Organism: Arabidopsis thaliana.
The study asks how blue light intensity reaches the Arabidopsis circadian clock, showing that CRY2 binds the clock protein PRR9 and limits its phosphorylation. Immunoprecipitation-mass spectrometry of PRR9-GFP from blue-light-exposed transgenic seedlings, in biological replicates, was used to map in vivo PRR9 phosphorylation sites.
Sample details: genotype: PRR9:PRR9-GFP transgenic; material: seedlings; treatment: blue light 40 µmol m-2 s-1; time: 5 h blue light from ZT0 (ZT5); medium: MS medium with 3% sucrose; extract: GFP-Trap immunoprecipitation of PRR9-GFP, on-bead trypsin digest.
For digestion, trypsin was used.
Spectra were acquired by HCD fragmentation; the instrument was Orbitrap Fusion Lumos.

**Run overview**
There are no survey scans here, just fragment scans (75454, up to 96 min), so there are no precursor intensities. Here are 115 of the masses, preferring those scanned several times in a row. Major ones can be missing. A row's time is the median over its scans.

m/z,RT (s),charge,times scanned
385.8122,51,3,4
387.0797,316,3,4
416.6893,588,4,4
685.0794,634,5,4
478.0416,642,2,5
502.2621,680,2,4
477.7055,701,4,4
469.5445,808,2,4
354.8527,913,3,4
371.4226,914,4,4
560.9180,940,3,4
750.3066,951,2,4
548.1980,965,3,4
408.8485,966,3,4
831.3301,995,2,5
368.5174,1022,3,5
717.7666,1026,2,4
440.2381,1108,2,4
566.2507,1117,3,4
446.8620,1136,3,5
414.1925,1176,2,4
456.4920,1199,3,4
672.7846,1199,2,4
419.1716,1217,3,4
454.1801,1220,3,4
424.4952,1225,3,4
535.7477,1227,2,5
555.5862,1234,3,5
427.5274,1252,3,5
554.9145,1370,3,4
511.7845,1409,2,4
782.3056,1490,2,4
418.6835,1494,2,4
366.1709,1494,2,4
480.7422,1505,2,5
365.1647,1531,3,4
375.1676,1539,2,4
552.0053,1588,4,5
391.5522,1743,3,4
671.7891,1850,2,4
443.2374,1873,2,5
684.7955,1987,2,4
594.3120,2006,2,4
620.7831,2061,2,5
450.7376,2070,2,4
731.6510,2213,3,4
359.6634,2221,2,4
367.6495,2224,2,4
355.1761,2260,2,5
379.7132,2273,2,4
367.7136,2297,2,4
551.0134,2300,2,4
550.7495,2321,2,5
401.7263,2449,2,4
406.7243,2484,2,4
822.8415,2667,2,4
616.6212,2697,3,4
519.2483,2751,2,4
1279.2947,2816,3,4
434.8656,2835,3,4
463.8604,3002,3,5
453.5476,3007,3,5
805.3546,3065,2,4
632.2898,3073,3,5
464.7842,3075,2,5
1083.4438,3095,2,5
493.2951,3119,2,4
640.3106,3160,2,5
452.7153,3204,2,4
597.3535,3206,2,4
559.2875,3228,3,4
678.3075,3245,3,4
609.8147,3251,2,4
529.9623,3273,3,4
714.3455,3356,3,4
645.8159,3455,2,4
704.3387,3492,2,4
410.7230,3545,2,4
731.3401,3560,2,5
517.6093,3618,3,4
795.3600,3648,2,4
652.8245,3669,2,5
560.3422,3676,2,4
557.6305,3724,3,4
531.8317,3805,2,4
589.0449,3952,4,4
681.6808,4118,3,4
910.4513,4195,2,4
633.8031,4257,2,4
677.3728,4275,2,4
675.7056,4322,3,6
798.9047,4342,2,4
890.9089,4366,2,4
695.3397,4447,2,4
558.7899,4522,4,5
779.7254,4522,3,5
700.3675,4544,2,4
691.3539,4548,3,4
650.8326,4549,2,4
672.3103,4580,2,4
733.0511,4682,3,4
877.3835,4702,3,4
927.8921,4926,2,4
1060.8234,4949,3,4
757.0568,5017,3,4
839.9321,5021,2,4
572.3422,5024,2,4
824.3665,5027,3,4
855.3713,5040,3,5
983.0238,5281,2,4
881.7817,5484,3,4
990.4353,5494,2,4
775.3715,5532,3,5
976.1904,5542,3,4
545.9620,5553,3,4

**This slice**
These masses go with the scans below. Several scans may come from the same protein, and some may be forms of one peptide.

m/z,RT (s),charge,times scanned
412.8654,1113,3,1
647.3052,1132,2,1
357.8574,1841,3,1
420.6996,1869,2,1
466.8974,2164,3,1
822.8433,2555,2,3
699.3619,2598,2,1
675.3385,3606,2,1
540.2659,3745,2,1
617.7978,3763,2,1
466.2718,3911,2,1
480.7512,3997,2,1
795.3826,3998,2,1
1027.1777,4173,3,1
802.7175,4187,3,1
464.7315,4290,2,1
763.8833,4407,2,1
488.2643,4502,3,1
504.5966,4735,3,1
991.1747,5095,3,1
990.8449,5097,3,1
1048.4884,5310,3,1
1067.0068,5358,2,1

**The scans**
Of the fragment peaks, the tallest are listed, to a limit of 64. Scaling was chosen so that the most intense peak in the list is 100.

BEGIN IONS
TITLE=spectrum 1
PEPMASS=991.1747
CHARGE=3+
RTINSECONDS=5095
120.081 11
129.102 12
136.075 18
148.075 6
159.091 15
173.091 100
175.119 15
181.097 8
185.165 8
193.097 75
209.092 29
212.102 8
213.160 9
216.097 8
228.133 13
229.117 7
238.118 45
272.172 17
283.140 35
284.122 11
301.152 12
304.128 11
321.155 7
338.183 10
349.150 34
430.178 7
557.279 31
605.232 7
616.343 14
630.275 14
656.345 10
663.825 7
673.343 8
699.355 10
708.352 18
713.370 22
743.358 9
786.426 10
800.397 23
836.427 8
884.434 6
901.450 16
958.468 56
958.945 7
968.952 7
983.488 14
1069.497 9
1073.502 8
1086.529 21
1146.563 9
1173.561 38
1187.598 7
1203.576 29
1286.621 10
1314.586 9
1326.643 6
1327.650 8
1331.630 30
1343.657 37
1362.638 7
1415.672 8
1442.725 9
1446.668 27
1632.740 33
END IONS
Annotated peaks:
* 958.47 = b9
* 1173.56 = y12
* 1343.66 = y14
* 557.28 = y5
* 800.40 = y8
* 713.37 = y7
* 1086.53 = y11
* 708.35 = b14^2
* 272.17 = y2
* 901.45 = y9
* 175.12 = y1
* 630.28 = b6
* 301.15 = int(KDG)
* 699.36 = b14-H2O^2
* 656.35 = y6
* 1286.62 = y13
* 1069.50 = y11-NH3
* 1442.73 = y15
* 743.36 = b7
* 1073.50 = b10
* 1327.65 = b13-NH3
* 229.12 = b2
* 663.83 = b13-H2O^2
* 884.43 = y9-NH3
* 1326.64 = b13-H2O
Match: IDQSGEISKDGLTALVGLSQGTSGVGNNPR picked at isotope +1 (99%)
Protein: BTB/POZ domain-containing protein (DL3960W, F4JKX0)

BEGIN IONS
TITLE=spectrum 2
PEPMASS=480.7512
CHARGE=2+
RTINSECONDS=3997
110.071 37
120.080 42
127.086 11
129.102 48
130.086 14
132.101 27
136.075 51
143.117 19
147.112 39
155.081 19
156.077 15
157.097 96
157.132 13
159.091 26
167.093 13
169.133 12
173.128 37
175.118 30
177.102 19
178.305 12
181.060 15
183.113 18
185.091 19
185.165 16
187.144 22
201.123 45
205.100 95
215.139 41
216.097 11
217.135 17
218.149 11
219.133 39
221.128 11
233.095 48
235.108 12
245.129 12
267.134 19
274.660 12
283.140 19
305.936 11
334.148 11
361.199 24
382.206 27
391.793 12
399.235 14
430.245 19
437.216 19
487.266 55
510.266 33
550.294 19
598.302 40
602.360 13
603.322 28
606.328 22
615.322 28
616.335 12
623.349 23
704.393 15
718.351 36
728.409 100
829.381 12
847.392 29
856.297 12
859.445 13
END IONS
Annotated peaks:
* 728.41 = y6
* 205.10 = a2
* 487.27 = y4
* 233.10 = b2
* 129.10 = y1-H2O
* 598.30 = y5-NH3
* 147.11 = y1
* 615.32 = y5
* 159.09 = imm. W
* 430.25 = y3
* 283.14 = int(QGP)
* 130.09 = y1-NH3
* 859.45 = y7
Match: TMLQGPWK (99%)
Protein: BTB/POZ domain-containing protein (DL3960W, F4JKX0)

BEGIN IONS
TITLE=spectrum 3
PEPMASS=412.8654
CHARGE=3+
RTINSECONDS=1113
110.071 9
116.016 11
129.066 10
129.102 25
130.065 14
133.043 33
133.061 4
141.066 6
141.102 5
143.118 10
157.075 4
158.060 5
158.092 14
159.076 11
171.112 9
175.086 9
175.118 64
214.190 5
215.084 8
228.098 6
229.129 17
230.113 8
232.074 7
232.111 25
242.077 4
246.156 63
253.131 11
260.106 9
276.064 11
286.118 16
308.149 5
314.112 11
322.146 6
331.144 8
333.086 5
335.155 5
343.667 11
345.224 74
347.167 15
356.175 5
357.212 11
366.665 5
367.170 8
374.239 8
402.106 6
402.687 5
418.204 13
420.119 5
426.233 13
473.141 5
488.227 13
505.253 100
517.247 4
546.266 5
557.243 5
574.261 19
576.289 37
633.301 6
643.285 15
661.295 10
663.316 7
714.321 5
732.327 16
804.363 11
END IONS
Annotated peaks:
* 505.25 = y4
* 345.22 = y3
* 175.12 = y1
* 246.16 = y2
* 576.29 = y5
* 133.04 = imm. C(cam)
* 232.11 = int(C(+57.02)V-CO)
* 574.26 = b5
* 229.13 = y2-NH3
* 732.33 = b7
* 643.29 = b6-H2O
* 158.09 = y1-NH3
* 488.23 = y4-NH3
* 253.13 = y4^2
* 159.08 = int(SA)
* 276.06 = int(DC(+57.02))
* 357.21 = b3
* 143.12 = int(VA-CO)
* 661.30 = b6
* 171.11 = int(VA)
* 260.11 = int(C(+57.02)V)
* 331.14 = int(AC(+57.02)V)
* 663.32 = y6
* 232.07 = int(AC(+57.02))
* 322.15 = b6-H2O^2
* 141.07 = int(SA-H2O)
* 633.30 = a6
* 546.27 = a5
* 420.12 = int(DC(+57.02)GS)
* 214.19 = a2
* 714.32 = b7-H2O
* 333.09 = int(DC(+57.02)G)
* 366.67 = b7^2
* 557.24 = b5-NH3
* 517.25 = b4
Match: KIDC(+57.02)GSAC(+57.02)VAR (99%)
Protein: Gibberellin-regulated protein 1 (GASA1, P46689)

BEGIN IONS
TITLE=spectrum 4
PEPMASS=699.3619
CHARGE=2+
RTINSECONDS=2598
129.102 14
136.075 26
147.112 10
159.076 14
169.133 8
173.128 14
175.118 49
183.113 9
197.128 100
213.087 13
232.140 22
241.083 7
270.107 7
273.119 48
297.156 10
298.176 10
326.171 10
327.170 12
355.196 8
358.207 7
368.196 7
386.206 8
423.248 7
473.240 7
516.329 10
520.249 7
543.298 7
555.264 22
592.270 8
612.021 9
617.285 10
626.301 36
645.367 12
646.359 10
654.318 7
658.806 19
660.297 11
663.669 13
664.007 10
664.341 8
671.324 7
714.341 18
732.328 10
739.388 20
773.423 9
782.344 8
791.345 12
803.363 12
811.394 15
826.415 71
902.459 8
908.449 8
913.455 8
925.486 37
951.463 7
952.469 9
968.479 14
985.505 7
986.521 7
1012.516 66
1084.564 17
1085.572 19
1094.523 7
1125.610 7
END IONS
Annotated peaks:
* 826.42 = y8
* 1012.52 = y10
* 175.12 = y1
* 273.12 = b3
* 925.49 = y9
* 626.30 = y6
* 555.26 = y5
* 232.14 = y2
* 739.39 = y7
* 159.08 = b2
* 908.45 = y9-NH3
* 386.21 = b4
* 1125.61 = y11
* 358.21 = a4
* 473.24 = b5
* 368.20 = b4-H2O
Match: TGNLSVSLAGHEGR (99%)
Protein: AT-hook motif nuclear-localized protein 13 (AHL13, Q940I0)

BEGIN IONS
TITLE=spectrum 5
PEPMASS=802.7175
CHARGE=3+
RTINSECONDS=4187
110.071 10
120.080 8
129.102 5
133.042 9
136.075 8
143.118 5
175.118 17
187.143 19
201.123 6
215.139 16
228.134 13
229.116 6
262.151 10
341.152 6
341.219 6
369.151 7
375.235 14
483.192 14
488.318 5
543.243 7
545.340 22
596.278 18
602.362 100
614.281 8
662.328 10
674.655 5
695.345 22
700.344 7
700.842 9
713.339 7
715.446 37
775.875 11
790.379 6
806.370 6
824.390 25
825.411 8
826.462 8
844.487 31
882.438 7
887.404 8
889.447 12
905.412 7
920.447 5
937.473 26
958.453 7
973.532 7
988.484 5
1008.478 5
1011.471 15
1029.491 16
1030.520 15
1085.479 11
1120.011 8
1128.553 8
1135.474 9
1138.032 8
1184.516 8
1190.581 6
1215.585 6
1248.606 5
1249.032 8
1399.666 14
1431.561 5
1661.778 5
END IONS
Annotated peaks:
* 187.14 = a2
* 175.12 = y1
* 215.14 = b2
* 1029.49 = y9
* 1011.47 = y9-H2O
* 1399.67 = y13
* 110.07 = imm. H
* 700.84 = y13^2 isotope
* 120.08 = imm. F
* 1128.55 = y10
* 887.40 = y7
* 958.45 = y8
* 700.34 = y13^2
* 1215.59 = y11
* 988.48 = y19^2
* 920.45 = b9
Match: TLESLGFDGSPSSVAATQQHSMR (90%)
Protein: AT-hook motif nuclear-localized protein 13 (AHL13, Q940I0)

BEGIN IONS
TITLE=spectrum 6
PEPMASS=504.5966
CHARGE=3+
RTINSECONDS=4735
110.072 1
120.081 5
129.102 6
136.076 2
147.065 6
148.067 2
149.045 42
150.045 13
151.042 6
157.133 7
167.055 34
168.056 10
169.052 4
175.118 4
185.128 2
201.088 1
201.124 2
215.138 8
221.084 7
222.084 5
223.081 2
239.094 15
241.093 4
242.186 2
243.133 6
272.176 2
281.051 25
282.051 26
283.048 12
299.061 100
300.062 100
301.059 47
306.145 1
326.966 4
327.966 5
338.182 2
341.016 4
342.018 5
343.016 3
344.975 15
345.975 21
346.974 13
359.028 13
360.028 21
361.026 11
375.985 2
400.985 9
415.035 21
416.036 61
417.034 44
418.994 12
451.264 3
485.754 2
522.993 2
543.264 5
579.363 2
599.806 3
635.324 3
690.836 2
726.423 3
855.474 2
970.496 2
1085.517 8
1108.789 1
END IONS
Annotated peaks:
* 1085.52 = y8
* 215.14 = a2
* 243.13 = b2
* 120.08 = imm. F
* 543.26 = y8^2
* 175.12 = y1
* 726.42 = y5
* 599.81 = y9^2
* 451.26 = y3
* 635.32 = y10^2
* 970.50 = y7
* 136.08 = imm. Y
* 690.84 = y11-H2O^2
* 338.18 = y2
* 855.47 = y6
* 485.75 = y7^2
* 579.36 = y4
Match: LEAIDDEFKLYR (90%)
Protein: Succinate dehydrogenase [ubiquinone] iron-sulfur subunit 1, mitochondrial (SDH2-1, Q8LBZ7) (or a close relative)

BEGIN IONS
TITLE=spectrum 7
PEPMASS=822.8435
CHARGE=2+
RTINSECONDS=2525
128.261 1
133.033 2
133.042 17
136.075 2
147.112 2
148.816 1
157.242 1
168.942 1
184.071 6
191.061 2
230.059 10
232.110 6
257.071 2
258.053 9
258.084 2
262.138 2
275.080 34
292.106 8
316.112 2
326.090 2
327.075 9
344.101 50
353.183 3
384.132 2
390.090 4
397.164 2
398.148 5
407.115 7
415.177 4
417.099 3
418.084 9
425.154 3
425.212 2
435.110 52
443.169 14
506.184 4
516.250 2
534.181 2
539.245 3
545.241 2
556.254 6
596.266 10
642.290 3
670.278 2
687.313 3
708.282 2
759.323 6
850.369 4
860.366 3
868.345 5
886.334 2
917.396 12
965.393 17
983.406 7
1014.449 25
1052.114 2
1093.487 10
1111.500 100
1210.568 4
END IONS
Annotated peaks:
* 1111.50 = y10
* 435.11 = b3
* 275.08 = b2
* 1014.45 = y9
* 133.04 = a1
* 917.40 = y8
* 1093.49 = y10-H2O
* 596.27 = y5
* 258.05 = b2-NH3
* 418.08 = b3-NH3
* 407.12 = a3
* 556.25 = y10^2
* 759.32 = y6
* 868.35 = b8-H2O
* 1210.57 = y11
* 506.18 = a4
* 353.18 = int(PPGT)
* 417.10 = b3-H2O
* 539.25 = y4
* 257.07 = b2-H2O
* 262.14 = y2
* 136.08 = imm. Y
* 534.18 = b4
* 147.11 = y1
Match: C(+57.02)NC(+57.02)VPPGTYGNYDK (99%)
Protein: Gibberellin-regulated protein 1 (GASA1, P46689)

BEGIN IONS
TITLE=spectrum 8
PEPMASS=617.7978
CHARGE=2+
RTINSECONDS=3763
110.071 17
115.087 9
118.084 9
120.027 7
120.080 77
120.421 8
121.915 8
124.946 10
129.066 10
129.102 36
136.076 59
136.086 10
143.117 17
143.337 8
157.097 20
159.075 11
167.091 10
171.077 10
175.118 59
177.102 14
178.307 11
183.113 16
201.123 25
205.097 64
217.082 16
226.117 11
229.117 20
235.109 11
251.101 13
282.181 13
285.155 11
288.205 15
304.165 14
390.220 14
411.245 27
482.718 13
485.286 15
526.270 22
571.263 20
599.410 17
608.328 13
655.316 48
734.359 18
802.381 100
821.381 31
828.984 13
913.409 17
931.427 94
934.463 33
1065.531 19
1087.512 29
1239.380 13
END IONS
Annotated peaks:
* 802.38 = y6
* 931.43 = y7
* 120.08 = imm. F
* 205.10 = b2
* 175.12 = y1
* 655.32 = y5
* 129.10 = int(GV-CO)
* 1087.51 = y9
* 411.25 = y3
* 201.12 = int(VE-CO)
* 526.27 = y4
* 229.12 = int(VE)
* 157.10 = int(GV)
* 913.41 = y7-H2O
* 110.07 = imm. H
* 177.10 = a2
* 304.17 = b3
Match: FGVEFEDVHR (99%)
Protein: BTB/POZ domain-containing protein (DL3960W, F4JKX0)

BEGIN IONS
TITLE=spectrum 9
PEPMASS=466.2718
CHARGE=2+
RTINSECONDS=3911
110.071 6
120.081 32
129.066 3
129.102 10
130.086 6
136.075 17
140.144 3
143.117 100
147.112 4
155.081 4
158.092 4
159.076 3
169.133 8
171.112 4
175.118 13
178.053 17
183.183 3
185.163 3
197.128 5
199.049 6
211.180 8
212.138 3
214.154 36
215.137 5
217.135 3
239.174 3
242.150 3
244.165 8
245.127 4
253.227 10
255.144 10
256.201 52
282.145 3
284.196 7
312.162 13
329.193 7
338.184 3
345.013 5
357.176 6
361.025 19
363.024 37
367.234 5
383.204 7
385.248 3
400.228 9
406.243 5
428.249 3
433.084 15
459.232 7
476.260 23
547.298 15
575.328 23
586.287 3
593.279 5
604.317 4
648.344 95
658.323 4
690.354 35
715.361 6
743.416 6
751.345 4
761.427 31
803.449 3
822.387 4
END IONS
Annotated peaks:
* 143.12 = a1
* 648.34 = y6
* 256.20 = a2
* 120.08 = imm. F
* 761.43 = y7
* 547.30 = y5
* 312.16 = y3-NH3
* 175.12 = y1
* 255.14 = y2-NH3
* 400.23 = y4
* 329.19 = y3
* 383.20 = y4-NH3
* 284.20 = b2
* 743.42 = y7-H2O
* 215.14 = int(LT)
* 197.13 = int(LT-H2O)
* 367.23 = b3-H2O
* 171.11 = b1
* 155.08 = int(GP)
* 158.09 = y1-NH3
* 385.25 = b3
* 129.07 = int(AG)
Match: (+57.02)-LLTFAGPR (90%)
Protein: Protein HIGH CHLOROPHYLL FLUORESCENCE PHENOTYPE 244, chloroplastic (HCF244, O65502)

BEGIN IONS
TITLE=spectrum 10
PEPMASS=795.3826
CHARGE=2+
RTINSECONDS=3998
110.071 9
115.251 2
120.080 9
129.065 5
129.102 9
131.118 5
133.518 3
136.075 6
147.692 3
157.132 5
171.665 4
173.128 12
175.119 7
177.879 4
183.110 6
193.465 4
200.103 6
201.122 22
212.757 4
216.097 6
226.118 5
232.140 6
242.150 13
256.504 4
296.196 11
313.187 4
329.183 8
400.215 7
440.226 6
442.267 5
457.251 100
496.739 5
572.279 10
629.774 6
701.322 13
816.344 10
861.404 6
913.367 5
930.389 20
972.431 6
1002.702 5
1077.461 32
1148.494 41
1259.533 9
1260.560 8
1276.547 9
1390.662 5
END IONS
Annotated peaks:
* 457.25 = y4
* 1148.49 = y10
* 1077.46 = y9
* 201.12 = b2
* 930.39 = y8
* 701.32 = y6
* 242.15 = int(IQ)
* 173.13 = a2
* 296.20 = b3-H2O
* 572.28 = y5
* 816.34 = y7
* 120.08 = imm. F
* 1276.55 = y11
* 1259.53 = y11-NH3
* 329.18 = int(SIQ)
* 175.12 = y1
* 400.22 = int(SIQA)
* 200.10 = int(QA)
* 232.14 = y2
* 440.23 = y4-NH3
* 183.11 = b2-H2O
* 629.77 = y11-H2O^2
* 226.12 = int(PQ)
* 913.37 = y8-NH3
* 442.27 = b4
* 313.19 = int(IQA)
Match: ISIQAFNDEDPQGR (99%)
Protein: BTB/POZ domain-containing protein (DL3960W, F4JKX0)

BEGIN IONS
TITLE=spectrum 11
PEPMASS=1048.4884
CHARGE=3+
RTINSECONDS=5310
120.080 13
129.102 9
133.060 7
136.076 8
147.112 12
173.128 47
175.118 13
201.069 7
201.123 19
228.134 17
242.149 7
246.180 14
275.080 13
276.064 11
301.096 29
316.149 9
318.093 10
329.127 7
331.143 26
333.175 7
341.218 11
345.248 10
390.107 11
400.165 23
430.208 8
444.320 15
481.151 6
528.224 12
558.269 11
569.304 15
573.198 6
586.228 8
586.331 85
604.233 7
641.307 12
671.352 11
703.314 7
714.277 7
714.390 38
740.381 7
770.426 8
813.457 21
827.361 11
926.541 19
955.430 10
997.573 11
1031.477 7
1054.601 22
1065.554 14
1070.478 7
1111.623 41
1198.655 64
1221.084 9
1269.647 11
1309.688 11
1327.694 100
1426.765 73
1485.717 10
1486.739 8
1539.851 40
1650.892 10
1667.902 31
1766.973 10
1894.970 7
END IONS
Annotated peaks:
* 173.13 = y3^2
* 201.12 = b2
* 444.32 = y4
* 1065.55 = y11
* 246.18 = y2
* 120.08 = imm. F
* 147.11 = y1
* 1269.65 = y13
* 345.25 = y3
* 1485.72 = y15
* 129.10 = y1-H2O
* 316.15 = b3
* 573.20 = b5-NH3
Match: SLDC(+57.02)NLTSLC(+57.02)DHIQSEGFGSGAFSDVVVK picked at isotope +1 (85%) or SLDC(+57.02)NLTSLC(+57.02)DHIQ(+0.98)SEGFGSGAFSDVVVK (5%)
Protein: BTB/POZ domain-containing protein (DL3960W, F4JKX0)

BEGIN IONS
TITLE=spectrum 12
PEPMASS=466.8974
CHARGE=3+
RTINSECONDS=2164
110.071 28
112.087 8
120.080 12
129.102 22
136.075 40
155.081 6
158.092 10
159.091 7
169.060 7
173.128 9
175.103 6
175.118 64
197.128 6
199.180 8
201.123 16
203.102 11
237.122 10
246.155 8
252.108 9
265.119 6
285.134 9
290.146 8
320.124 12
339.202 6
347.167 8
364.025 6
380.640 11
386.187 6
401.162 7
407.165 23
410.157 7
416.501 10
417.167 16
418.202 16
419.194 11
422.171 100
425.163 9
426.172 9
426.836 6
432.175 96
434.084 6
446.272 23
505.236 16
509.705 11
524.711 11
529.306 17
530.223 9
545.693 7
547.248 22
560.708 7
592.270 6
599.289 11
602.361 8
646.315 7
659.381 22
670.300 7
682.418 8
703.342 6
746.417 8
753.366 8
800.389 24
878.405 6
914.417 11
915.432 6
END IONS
Annotated peaks:
* 175.12 = y1
* 110.07 = imm. H
* 800.39 = y7
* 547.25 = y4
* 201.12 = b2
* 418.20 = b8-NH3^2
* 120.08 = imm. F
* 914.42 = y8
* 419.19 = y3
* 599.29 = b5
* 158.09 = y1-NH3
* 530.22 = y4-NH3
* 173.13 = a2
* 753.37 = b7
* 290.15 = y2
* 112.09 = imm. R-NH3
* 646.32 = y5
* 703.34 = y6
* 265.12 = y4-H2O^2
Match: VTFHNPGVQEDR (99%)
Protein: Protein TEEBE (TEB, O22940)

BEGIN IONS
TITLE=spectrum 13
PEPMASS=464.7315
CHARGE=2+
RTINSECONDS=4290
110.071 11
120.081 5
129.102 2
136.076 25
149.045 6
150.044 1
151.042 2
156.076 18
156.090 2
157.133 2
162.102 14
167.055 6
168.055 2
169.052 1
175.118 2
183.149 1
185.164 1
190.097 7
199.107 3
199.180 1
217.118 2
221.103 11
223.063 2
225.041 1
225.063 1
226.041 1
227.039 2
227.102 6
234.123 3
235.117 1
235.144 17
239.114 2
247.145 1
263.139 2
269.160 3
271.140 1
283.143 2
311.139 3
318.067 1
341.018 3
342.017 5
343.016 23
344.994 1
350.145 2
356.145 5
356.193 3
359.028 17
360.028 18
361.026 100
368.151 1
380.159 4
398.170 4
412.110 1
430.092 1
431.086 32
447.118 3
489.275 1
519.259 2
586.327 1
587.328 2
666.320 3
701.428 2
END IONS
Annotated peaks:
* 136.08 = imm. Y
* 156.08 = y1
* 235.14 = a2
* 110.07 = imm. H
* 120.08 = imm. F
* 380.16 = int(FYS-H2O)
* 398.17 = int(FYS)
* 356.19 = y3
* 269.16 = y2
* 666.32 = y5
* 263.14 = b2
* 519.26 = y4
Match: YVFYSIH (70%) or something else (30%)
Protein: Protein HIGH CHLOROPHYLL FLUORESCENCE PHENOTYPE 244, chloroplastic (HCF244, O65502), if the peptide is right

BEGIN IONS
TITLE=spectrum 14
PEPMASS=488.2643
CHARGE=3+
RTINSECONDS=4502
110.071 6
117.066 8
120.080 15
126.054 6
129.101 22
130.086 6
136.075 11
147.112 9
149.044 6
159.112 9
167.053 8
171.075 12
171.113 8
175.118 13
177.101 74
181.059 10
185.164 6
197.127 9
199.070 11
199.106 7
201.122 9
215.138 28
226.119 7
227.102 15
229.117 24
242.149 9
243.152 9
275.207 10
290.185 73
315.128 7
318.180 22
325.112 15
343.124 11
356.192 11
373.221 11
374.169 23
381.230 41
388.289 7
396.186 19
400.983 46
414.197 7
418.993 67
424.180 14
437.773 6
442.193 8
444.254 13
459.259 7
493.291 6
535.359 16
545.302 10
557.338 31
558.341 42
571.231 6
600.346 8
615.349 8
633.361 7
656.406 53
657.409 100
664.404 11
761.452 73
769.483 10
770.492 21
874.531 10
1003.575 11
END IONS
Annotated peaks:
* 761.45 = y6
* 381.23 = y6^2
* 374.17 = int(PEF)
* 129.10 = y1-H2O
* 535.36 = y4
* 120.08 = imm. F
* 343.12 = b4-H2O
* 664.40 = y5
* 1003.58 = y8
* 199.07 = b2-H2O
* 874.53 = y7
* 275.21 = y2
* 147.11 = y1
* 615.35 = int(PEFLK)
* 442.19 = b5-H2O
* 388.29 = y3
* 571.23 = b6-H2O
* 130.09 = y1-NH3
* 437.77 = y7^2
* 493.29 = y8-H2O^2
Match: ESGSVEIPEFLKK (99%)
Protein: Cell division protein FtsZ homolog 2-1, chloroplastic (FTSZ2-1, O82533)

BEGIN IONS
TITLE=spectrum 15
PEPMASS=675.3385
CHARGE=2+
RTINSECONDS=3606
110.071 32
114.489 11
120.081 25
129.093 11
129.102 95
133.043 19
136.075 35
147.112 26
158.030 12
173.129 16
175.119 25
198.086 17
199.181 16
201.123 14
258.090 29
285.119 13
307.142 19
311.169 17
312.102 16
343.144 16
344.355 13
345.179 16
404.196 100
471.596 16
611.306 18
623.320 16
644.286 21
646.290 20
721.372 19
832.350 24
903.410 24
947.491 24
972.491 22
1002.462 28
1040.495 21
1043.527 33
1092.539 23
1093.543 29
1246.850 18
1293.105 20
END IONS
Annotated peaks:
* 404.20 = y3
* 129.10 = y1-H2O
* 1043.53 = b9
* 1093.54 = y9 isotope
* 147.11 = y1
* 120.08 = imm. F
* 1092.54 = y9
* 307.14 = y2
* 721.37 = y6
* 133.04 = imm. C(cam)
Match: KELEELGFPC(+57.02)K (80%) or something else (20%)
Protein: BTB/POZ domain-containing protein (DL3960W, F4JKX0), if the peptide is right

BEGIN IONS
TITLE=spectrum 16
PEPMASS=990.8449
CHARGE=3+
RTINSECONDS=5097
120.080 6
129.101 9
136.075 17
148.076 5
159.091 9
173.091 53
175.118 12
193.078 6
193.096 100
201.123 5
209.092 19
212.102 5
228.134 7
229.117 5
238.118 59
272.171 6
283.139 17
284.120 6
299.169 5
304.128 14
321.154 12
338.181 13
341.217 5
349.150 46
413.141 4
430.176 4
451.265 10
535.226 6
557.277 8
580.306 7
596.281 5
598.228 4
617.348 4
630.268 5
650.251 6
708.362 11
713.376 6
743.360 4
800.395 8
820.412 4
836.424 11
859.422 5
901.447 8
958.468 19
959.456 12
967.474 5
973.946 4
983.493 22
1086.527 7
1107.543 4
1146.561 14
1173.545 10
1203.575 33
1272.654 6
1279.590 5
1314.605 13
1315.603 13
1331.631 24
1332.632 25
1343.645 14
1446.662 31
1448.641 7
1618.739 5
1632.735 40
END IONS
Annotated peaks:
* 958.47 = b9
* 1343.65 = y14
* 175.12 = y1
* 708.36 = b14^2
* 1173.55 = y12
* 557.28 = y5
* 800.40 = y8
* 901.45 = y9
* 1086.53 = y11
* 272.17 = y2
* 713.38 = y7
* 630.27 = b6
* 229.12 = b2
* 201.12 = a2
* 743.36 = b7
Match: IDQSGEISKDGLTALVGLSQGTSGVGNNPR (90%)
Protein: BTB/POZ domain-containing protein (DL3960W, F4JKX0)

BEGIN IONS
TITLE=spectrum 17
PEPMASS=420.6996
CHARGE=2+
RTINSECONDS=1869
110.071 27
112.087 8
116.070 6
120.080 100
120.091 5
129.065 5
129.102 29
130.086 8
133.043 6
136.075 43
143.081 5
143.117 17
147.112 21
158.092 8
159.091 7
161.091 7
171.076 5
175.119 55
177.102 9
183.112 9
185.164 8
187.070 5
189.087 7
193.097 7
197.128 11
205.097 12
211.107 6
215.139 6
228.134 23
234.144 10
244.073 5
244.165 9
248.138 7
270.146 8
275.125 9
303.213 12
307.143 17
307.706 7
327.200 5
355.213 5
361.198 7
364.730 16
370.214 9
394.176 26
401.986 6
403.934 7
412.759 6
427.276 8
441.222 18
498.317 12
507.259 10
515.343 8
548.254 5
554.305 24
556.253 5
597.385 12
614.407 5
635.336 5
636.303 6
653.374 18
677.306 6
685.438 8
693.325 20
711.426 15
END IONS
Annotated peaks:
* 120.08 = imm. F
* 129.10 = y1-H2O
* 394.18 = y3
* 147.11 = y1
* 693.33 = y6
* 307.14 = y2
* 205.10 = b2
* 507.26 = y4
* 177.10 = a2
* 130.09 = y1-NH3
* 133.04 = imm. C(cam)
* 636.30 = y5
Match: FGEISC(+57.02)K (99%)
Protein: Translation initiation factor eIF2B subunit alpha (AT9943_LOCUS3848, A0A7G2DXR9)

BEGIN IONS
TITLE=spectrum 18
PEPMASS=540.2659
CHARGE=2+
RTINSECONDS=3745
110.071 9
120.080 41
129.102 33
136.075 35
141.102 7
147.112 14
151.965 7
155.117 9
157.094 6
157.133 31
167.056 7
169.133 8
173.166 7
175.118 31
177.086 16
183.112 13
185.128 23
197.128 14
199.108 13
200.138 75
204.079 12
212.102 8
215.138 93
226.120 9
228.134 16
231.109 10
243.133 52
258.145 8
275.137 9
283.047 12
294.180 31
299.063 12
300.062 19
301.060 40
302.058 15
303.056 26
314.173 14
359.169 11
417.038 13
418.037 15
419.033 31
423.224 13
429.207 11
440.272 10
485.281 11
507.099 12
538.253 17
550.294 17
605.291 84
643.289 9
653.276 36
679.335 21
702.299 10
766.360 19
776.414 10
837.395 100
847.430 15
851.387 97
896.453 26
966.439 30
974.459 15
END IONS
Compared with scan 6, the neutral mass is about 432.25 Da lighter. Recurring here: that scan's b2. Shifted by that mass: scan 6's y4 to 147.11 (y1 here), y5 to 294.18 (y2 here), y6 to 423.22 (y3 here), y7 to 538.25 (y4 here), y8 to 653.28 (y5 here).
Annotated peaks:
* 837.40 = y7
* 215.14 = a2
* 243.13 = b2
* 120.08 = imm. F
* 653.28 = y5
* 129.10 = y1-H2O
* 294.18 = y2
* 966.44 = y8
* 766.36 = y6
* 538.25 = y4
* 147.11 = y1
* 314.17 = b3
* 423.22 = y3
Match: LEAIDDEFK (99%)
Protein: Succinate dehydrogenase [ubiquinone] iron-sulfur subunit 1, mitochondrial (SDH2-1, Q8LBZ7) (or a close relative)

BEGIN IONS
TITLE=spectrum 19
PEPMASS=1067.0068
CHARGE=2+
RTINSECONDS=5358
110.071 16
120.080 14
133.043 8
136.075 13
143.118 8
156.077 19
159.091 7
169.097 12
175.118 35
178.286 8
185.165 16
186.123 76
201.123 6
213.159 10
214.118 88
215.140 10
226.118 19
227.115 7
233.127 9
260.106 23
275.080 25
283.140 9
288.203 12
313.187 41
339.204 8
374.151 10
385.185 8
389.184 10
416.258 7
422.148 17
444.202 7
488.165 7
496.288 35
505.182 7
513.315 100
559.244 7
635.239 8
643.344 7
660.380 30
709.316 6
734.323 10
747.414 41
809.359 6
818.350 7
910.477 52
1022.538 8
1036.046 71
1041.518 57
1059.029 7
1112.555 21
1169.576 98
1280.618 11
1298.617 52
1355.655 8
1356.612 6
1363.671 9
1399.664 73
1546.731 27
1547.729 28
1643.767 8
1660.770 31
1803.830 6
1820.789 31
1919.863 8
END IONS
Annotated peaks:
* 513.32 = y4
* 1169.58 = y10
* 214.12 = b2
* 186.12 = a2
* 1399.66 = y12
* 1041.52 = y8
* 910.48 = y7
* 1298.62 = y11
* 747.41 = y6
* 313.19 = b3
* 175.12 = y1
* 496.29 = y4-NH3
* 1820.79 = y15
* 1660.77 = y14
* 660.38 = y5
* 1547.73 = y13 isotope
* 1546.73 = y13
* 275.08 = int(C(+57.02)N)
* 260.11 = int(VC(+57.02))
* 1112.56 = y9
* 226.12 = int(PQ)
* 422.15 = int(C(+57.02)NF)
* 120.08 = imm. F
* 136.08 = imm. Y
* 288.20 = y2
* 1280.62 = y11-H2O
* 374.15 = int(VC(+57.02)N)
* 734.32 = b6
* 1919.86 = y16
* 133.04 = imm. C(cam)
* 339.20 = int(PQI)
* 818.35 = b7-NH3
* 416.26 = y3
Match: NVVC(+57.02)NFTEGAMYSFPQIR (90%)
Protein: Glutamate--glyoxylate aminotransferase 1 (GGAT1, Q9LR30)

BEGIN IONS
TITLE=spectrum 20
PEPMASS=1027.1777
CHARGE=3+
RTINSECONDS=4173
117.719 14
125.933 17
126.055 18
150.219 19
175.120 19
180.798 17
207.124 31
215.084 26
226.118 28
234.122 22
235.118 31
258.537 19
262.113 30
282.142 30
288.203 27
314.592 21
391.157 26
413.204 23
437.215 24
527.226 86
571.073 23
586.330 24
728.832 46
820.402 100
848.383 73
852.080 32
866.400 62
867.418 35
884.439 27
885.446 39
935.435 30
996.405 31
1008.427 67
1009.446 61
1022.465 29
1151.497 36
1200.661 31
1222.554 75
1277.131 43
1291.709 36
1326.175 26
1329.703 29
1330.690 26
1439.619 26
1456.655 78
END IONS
Annotated peaks:
* 820.40 = y7
* 1456.66 = y13
* 1222.55 = y11
* 728.83 = y13^2
* 1277.13 = y24^2
* 1151.50 = y10
* 282.14 = int(PPS)
* 935.44 = y8
* 1022.47 = y9
* 288.20 = y2
* 1439.62 = y13-NH3
* 215.08 = b2-H2O
* 175.12 = y1
Match: MTVPPPPSPQPSPPVLPHAESDQSTSELR picked at isotope +1 (90%)
Protein: BTB/POZ domain-containing protein (DL3960W, F4JKX0)

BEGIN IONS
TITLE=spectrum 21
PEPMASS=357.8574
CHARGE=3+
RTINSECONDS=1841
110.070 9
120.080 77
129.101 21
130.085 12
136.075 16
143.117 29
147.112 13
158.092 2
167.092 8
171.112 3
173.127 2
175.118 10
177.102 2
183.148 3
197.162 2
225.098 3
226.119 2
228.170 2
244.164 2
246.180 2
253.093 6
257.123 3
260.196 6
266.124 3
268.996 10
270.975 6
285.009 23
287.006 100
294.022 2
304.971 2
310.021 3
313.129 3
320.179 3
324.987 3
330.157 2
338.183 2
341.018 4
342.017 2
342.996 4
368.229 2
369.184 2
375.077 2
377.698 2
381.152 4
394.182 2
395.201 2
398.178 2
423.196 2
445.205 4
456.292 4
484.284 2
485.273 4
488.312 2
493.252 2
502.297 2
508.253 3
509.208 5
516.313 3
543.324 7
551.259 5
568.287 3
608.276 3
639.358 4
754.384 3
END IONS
Annotated peaks:
* 120.08 = imm. F
* 129.10 = y1-H2O
* 147.11 = y1
* 130.09 = y1-NH3
* 110.07 = imm. H
* 509.21 = int(DHQQ)
* 381.15 = int(DHQ)
* 639.36 = y5
* 485.27 = y4-NH3
* 754.38 = y6
* 320.18 = y5^2
* 177.10 = a2
* 377.70 = y6^2
* 394.18 = int(HQQ)
* 369.18 = y6-NH3^2
* 502.30 = y4
* 246.18 = y2
* 423.20 = int(GIDH)
* 484.28 = y4-H2O
* 493.25 = int(HQQV)
* 228.17 = y2-H2O
Match: FGIDHQQVK (99%)
Protein: AT-hook motif nuclear-localized protein 13 (AHL13, Q940I0)

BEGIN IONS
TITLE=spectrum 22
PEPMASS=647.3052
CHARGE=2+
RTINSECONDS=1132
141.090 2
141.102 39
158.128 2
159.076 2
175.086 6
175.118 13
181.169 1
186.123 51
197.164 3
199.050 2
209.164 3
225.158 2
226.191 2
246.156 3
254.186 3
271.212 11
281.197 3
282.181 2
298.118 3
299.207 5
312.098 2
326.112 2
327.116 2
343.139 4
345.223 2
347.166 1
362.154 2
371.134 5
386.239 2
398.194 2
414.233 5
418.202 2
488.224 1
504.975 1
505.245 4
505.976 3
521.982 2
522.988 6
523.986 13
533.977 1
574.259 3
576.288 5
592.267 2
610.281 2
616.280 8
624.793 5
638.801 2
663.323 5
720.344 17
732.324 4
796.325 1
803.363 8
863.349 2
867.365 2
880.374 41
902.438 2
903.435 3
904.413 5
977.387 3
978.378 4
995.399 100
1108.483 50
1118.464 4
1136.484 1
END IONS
Relative to scan 3, the neutral mass is about 57.02 Da heavier. Shared peaks include that scan's y1, y2, y3, y5 and y6. Shifted by that mass: scan 3's b3 to 414.23, b4 to 574.26.
Annotated peaks:
* 995.40 = y9
* 186.12 = b1
* 1108.48 = y10
* 880.37 = y8
* 720.34 = y7
* 175.12 = y1
* 271.21 = a2
* 299.21 = b2
* 576.29 = y5
* 414.23 = b3
* 663.32 = y6
* 978.38 = y9-NH3
* 281.20 = b2-H2O
* 246.16 = y2
* 977.39 = y9-H2O
* 574.26 = b4
* 863.35 = y8-NH3
* 345.22 = y3
* 159.08 = int(SA)
* 282.18 = b2-NH3
* 386.24 = a3
* 158.13 = a1
* 488.22 = y4-NH3
Match: (+57.02)-KIDC(+57.02)GSAC(+57.02)VAR (85%) or something else (15%)
Protein: Gibberellin-regulated protein 1 (GASA1, P46689)

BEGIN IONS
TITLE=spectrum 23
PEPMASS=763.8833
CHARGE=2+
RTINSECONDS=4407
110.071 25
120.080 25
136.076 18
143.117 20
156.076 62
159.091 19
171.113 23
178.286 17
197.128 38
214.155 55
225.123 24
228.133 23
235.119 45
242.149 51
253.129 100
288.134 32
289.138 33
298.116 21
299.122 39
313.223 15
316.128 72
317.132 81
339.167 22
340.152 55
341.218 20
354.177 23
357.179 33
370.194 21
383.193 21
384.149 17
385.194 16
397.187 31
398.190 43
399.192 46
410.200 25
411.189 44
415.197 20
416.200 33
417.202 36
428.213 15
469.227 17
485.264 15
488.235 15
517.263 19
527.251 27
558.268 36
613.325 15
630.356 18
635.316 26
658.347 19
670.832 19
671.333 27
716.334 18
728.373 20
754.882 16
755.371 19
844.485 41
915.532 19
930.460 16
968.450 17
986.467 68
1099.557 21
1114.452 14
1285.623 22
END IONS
Annotated peaks:
* 253.13 = y2
* 986.47 = y11
* 156.08 = y1
* 340.15 = b3-NH3
* 214.16 = a2
* 242.15 = b2
* 235.12 = y2-H2O
* 411.19 = b4-NH3
* 558.27 = y5
* 357.18 = b3
* 110.07 = imm. H
* 410.20 = b4-H2O
* 120.08 = imm. F
* 225.12 = b2-NH3
* 228.13 = int(LGG)
* 354.18 = y3
* 339.17 = b3-H2O
* 1285.62 = y14
* 1099.56 = y12
* 755.37 = p-NH3^2
* 968.45 = y11-H2O
* 754.88 = p-H2O^2
* 428.21 = b4
Match: QLDALGGTGGVGFTPH (99%)
Protein: AT-hook motif nuclear-localized protein 13 (AHL13, Q940I0)

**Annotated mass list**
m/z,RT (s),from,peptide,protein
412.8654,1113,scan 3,KIDC(+57.02)GSAC(+57.02)VAR,GASA1
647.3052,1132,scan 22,(+57.02)-KIDC(+57.02)GSAC(+57.02)VAR,GASA1
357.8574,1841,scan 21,FGIDHQQVK,AHL13
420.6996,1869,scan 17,FGEISC(+57.02)K,Translation initiation factor eIF2B subunit alpha (A0A7G2DXR9)
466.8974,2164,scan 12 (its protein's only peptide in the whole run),VTFHNPGVQEDR,TEB (rests on one peptide)
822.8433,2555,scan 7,C(+57.02)NC(+57.02)VPPGTYGNYDK,GASA1
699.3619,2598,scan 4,TGNLSVSLAGHEGR,AHL13
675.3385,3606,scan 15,KELEELGFPC(+57.02)K (uncertain),"BTB/POZ domain-containing protein (F4JKX0), if the peptide is right"
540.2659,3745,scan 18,LEAIDDEFK,SDH2-1 (or a close relative)
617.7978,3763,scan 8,FGVEFEDVHR,BTB/POZ domain-containing protein (F4JKX0)
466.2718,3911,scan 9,(+57.02)-LLTFAGPR,HCF244
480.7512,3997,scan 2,TMLQGPWK,BTB/POZ domain-containing protein (F4JKX0)
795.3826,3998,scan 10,ISIQAFNDEDPQGR,BTB/POZ domain-containing protein (F4JKX0)
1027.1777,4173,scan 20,MTVPPPPSPQPSPPVLPHAESDQSTSELR picked at isotope +1,BTB/POZ domain-containing protein (F4JKX0)
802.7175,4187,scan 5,TLESLGFDGSPSSVAATQQHSMR,AHL13
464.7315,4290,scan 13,YVFYSIH (uncertain),"HCF244, if the peptide is right"
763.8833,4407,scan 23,QLDALGGTGGVGFTPH,AHL13
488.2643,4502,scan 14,ESGSVEIPEFLKK,FTSZ2-1
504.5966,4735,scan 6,LEAIDDEFKLYR,SDH2-1 (or a close relative)
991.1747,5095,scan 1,IDQSGEISKDGLTALVGLSQGTSGVGNNPR picked at isotope +1,BTB/POZ domain-containing protein (F4JKX0)
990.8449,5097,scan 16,IDQSGEISKDGLTALVGLSQGTSGVGNNPR,BTB/POZ domain-containing protein (F4JKX0)
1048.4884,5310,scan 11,SLDC(+57.02)NLTSLC(+57.02)DHIQSEGFGSGAFSDVVVK picked at isotope +1,BTB/POZ domain-containing protein (F4JKX0)
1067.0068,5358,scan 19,NVVC(+57.02)NFTEGAMYSFPQIR,GGAT1

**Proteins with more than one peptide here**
- Scans 1, 2, 8, 10, 11, 16 and 20: 6 peptides of BTB/POZ domain-containing protein (DL3960W, F4JKX0). These scans cover residues 23-80, 101-108, 619-648, 699-708 and 729-742 of its 836 residues. Scan 15 may belong here too.
- Scans 3, 7 and 22: 2 peptides of Gibberellin-regulated protein 1 (GASA1, P46689). These scans cover residues 37-47 and 68-81 of its 98 residues.
- Scans 4, 5, 21 and 23: 4 peptides of AT-hook motif nuclear-localized protein 13 (AHL13, Q940I0). These scans cover residues 100-131, 209-224 and 302-315 of its 439 residues.
- Scans 6 and 18: 2 peptides of Succinate dehydrogenase [ubiquinone] iron-sulfur subunit 1, mitochondrial (SDH2-1, Q8LBZ7). These scans cover residues 239-250 of its 279 residues. Each could also come from a close relative.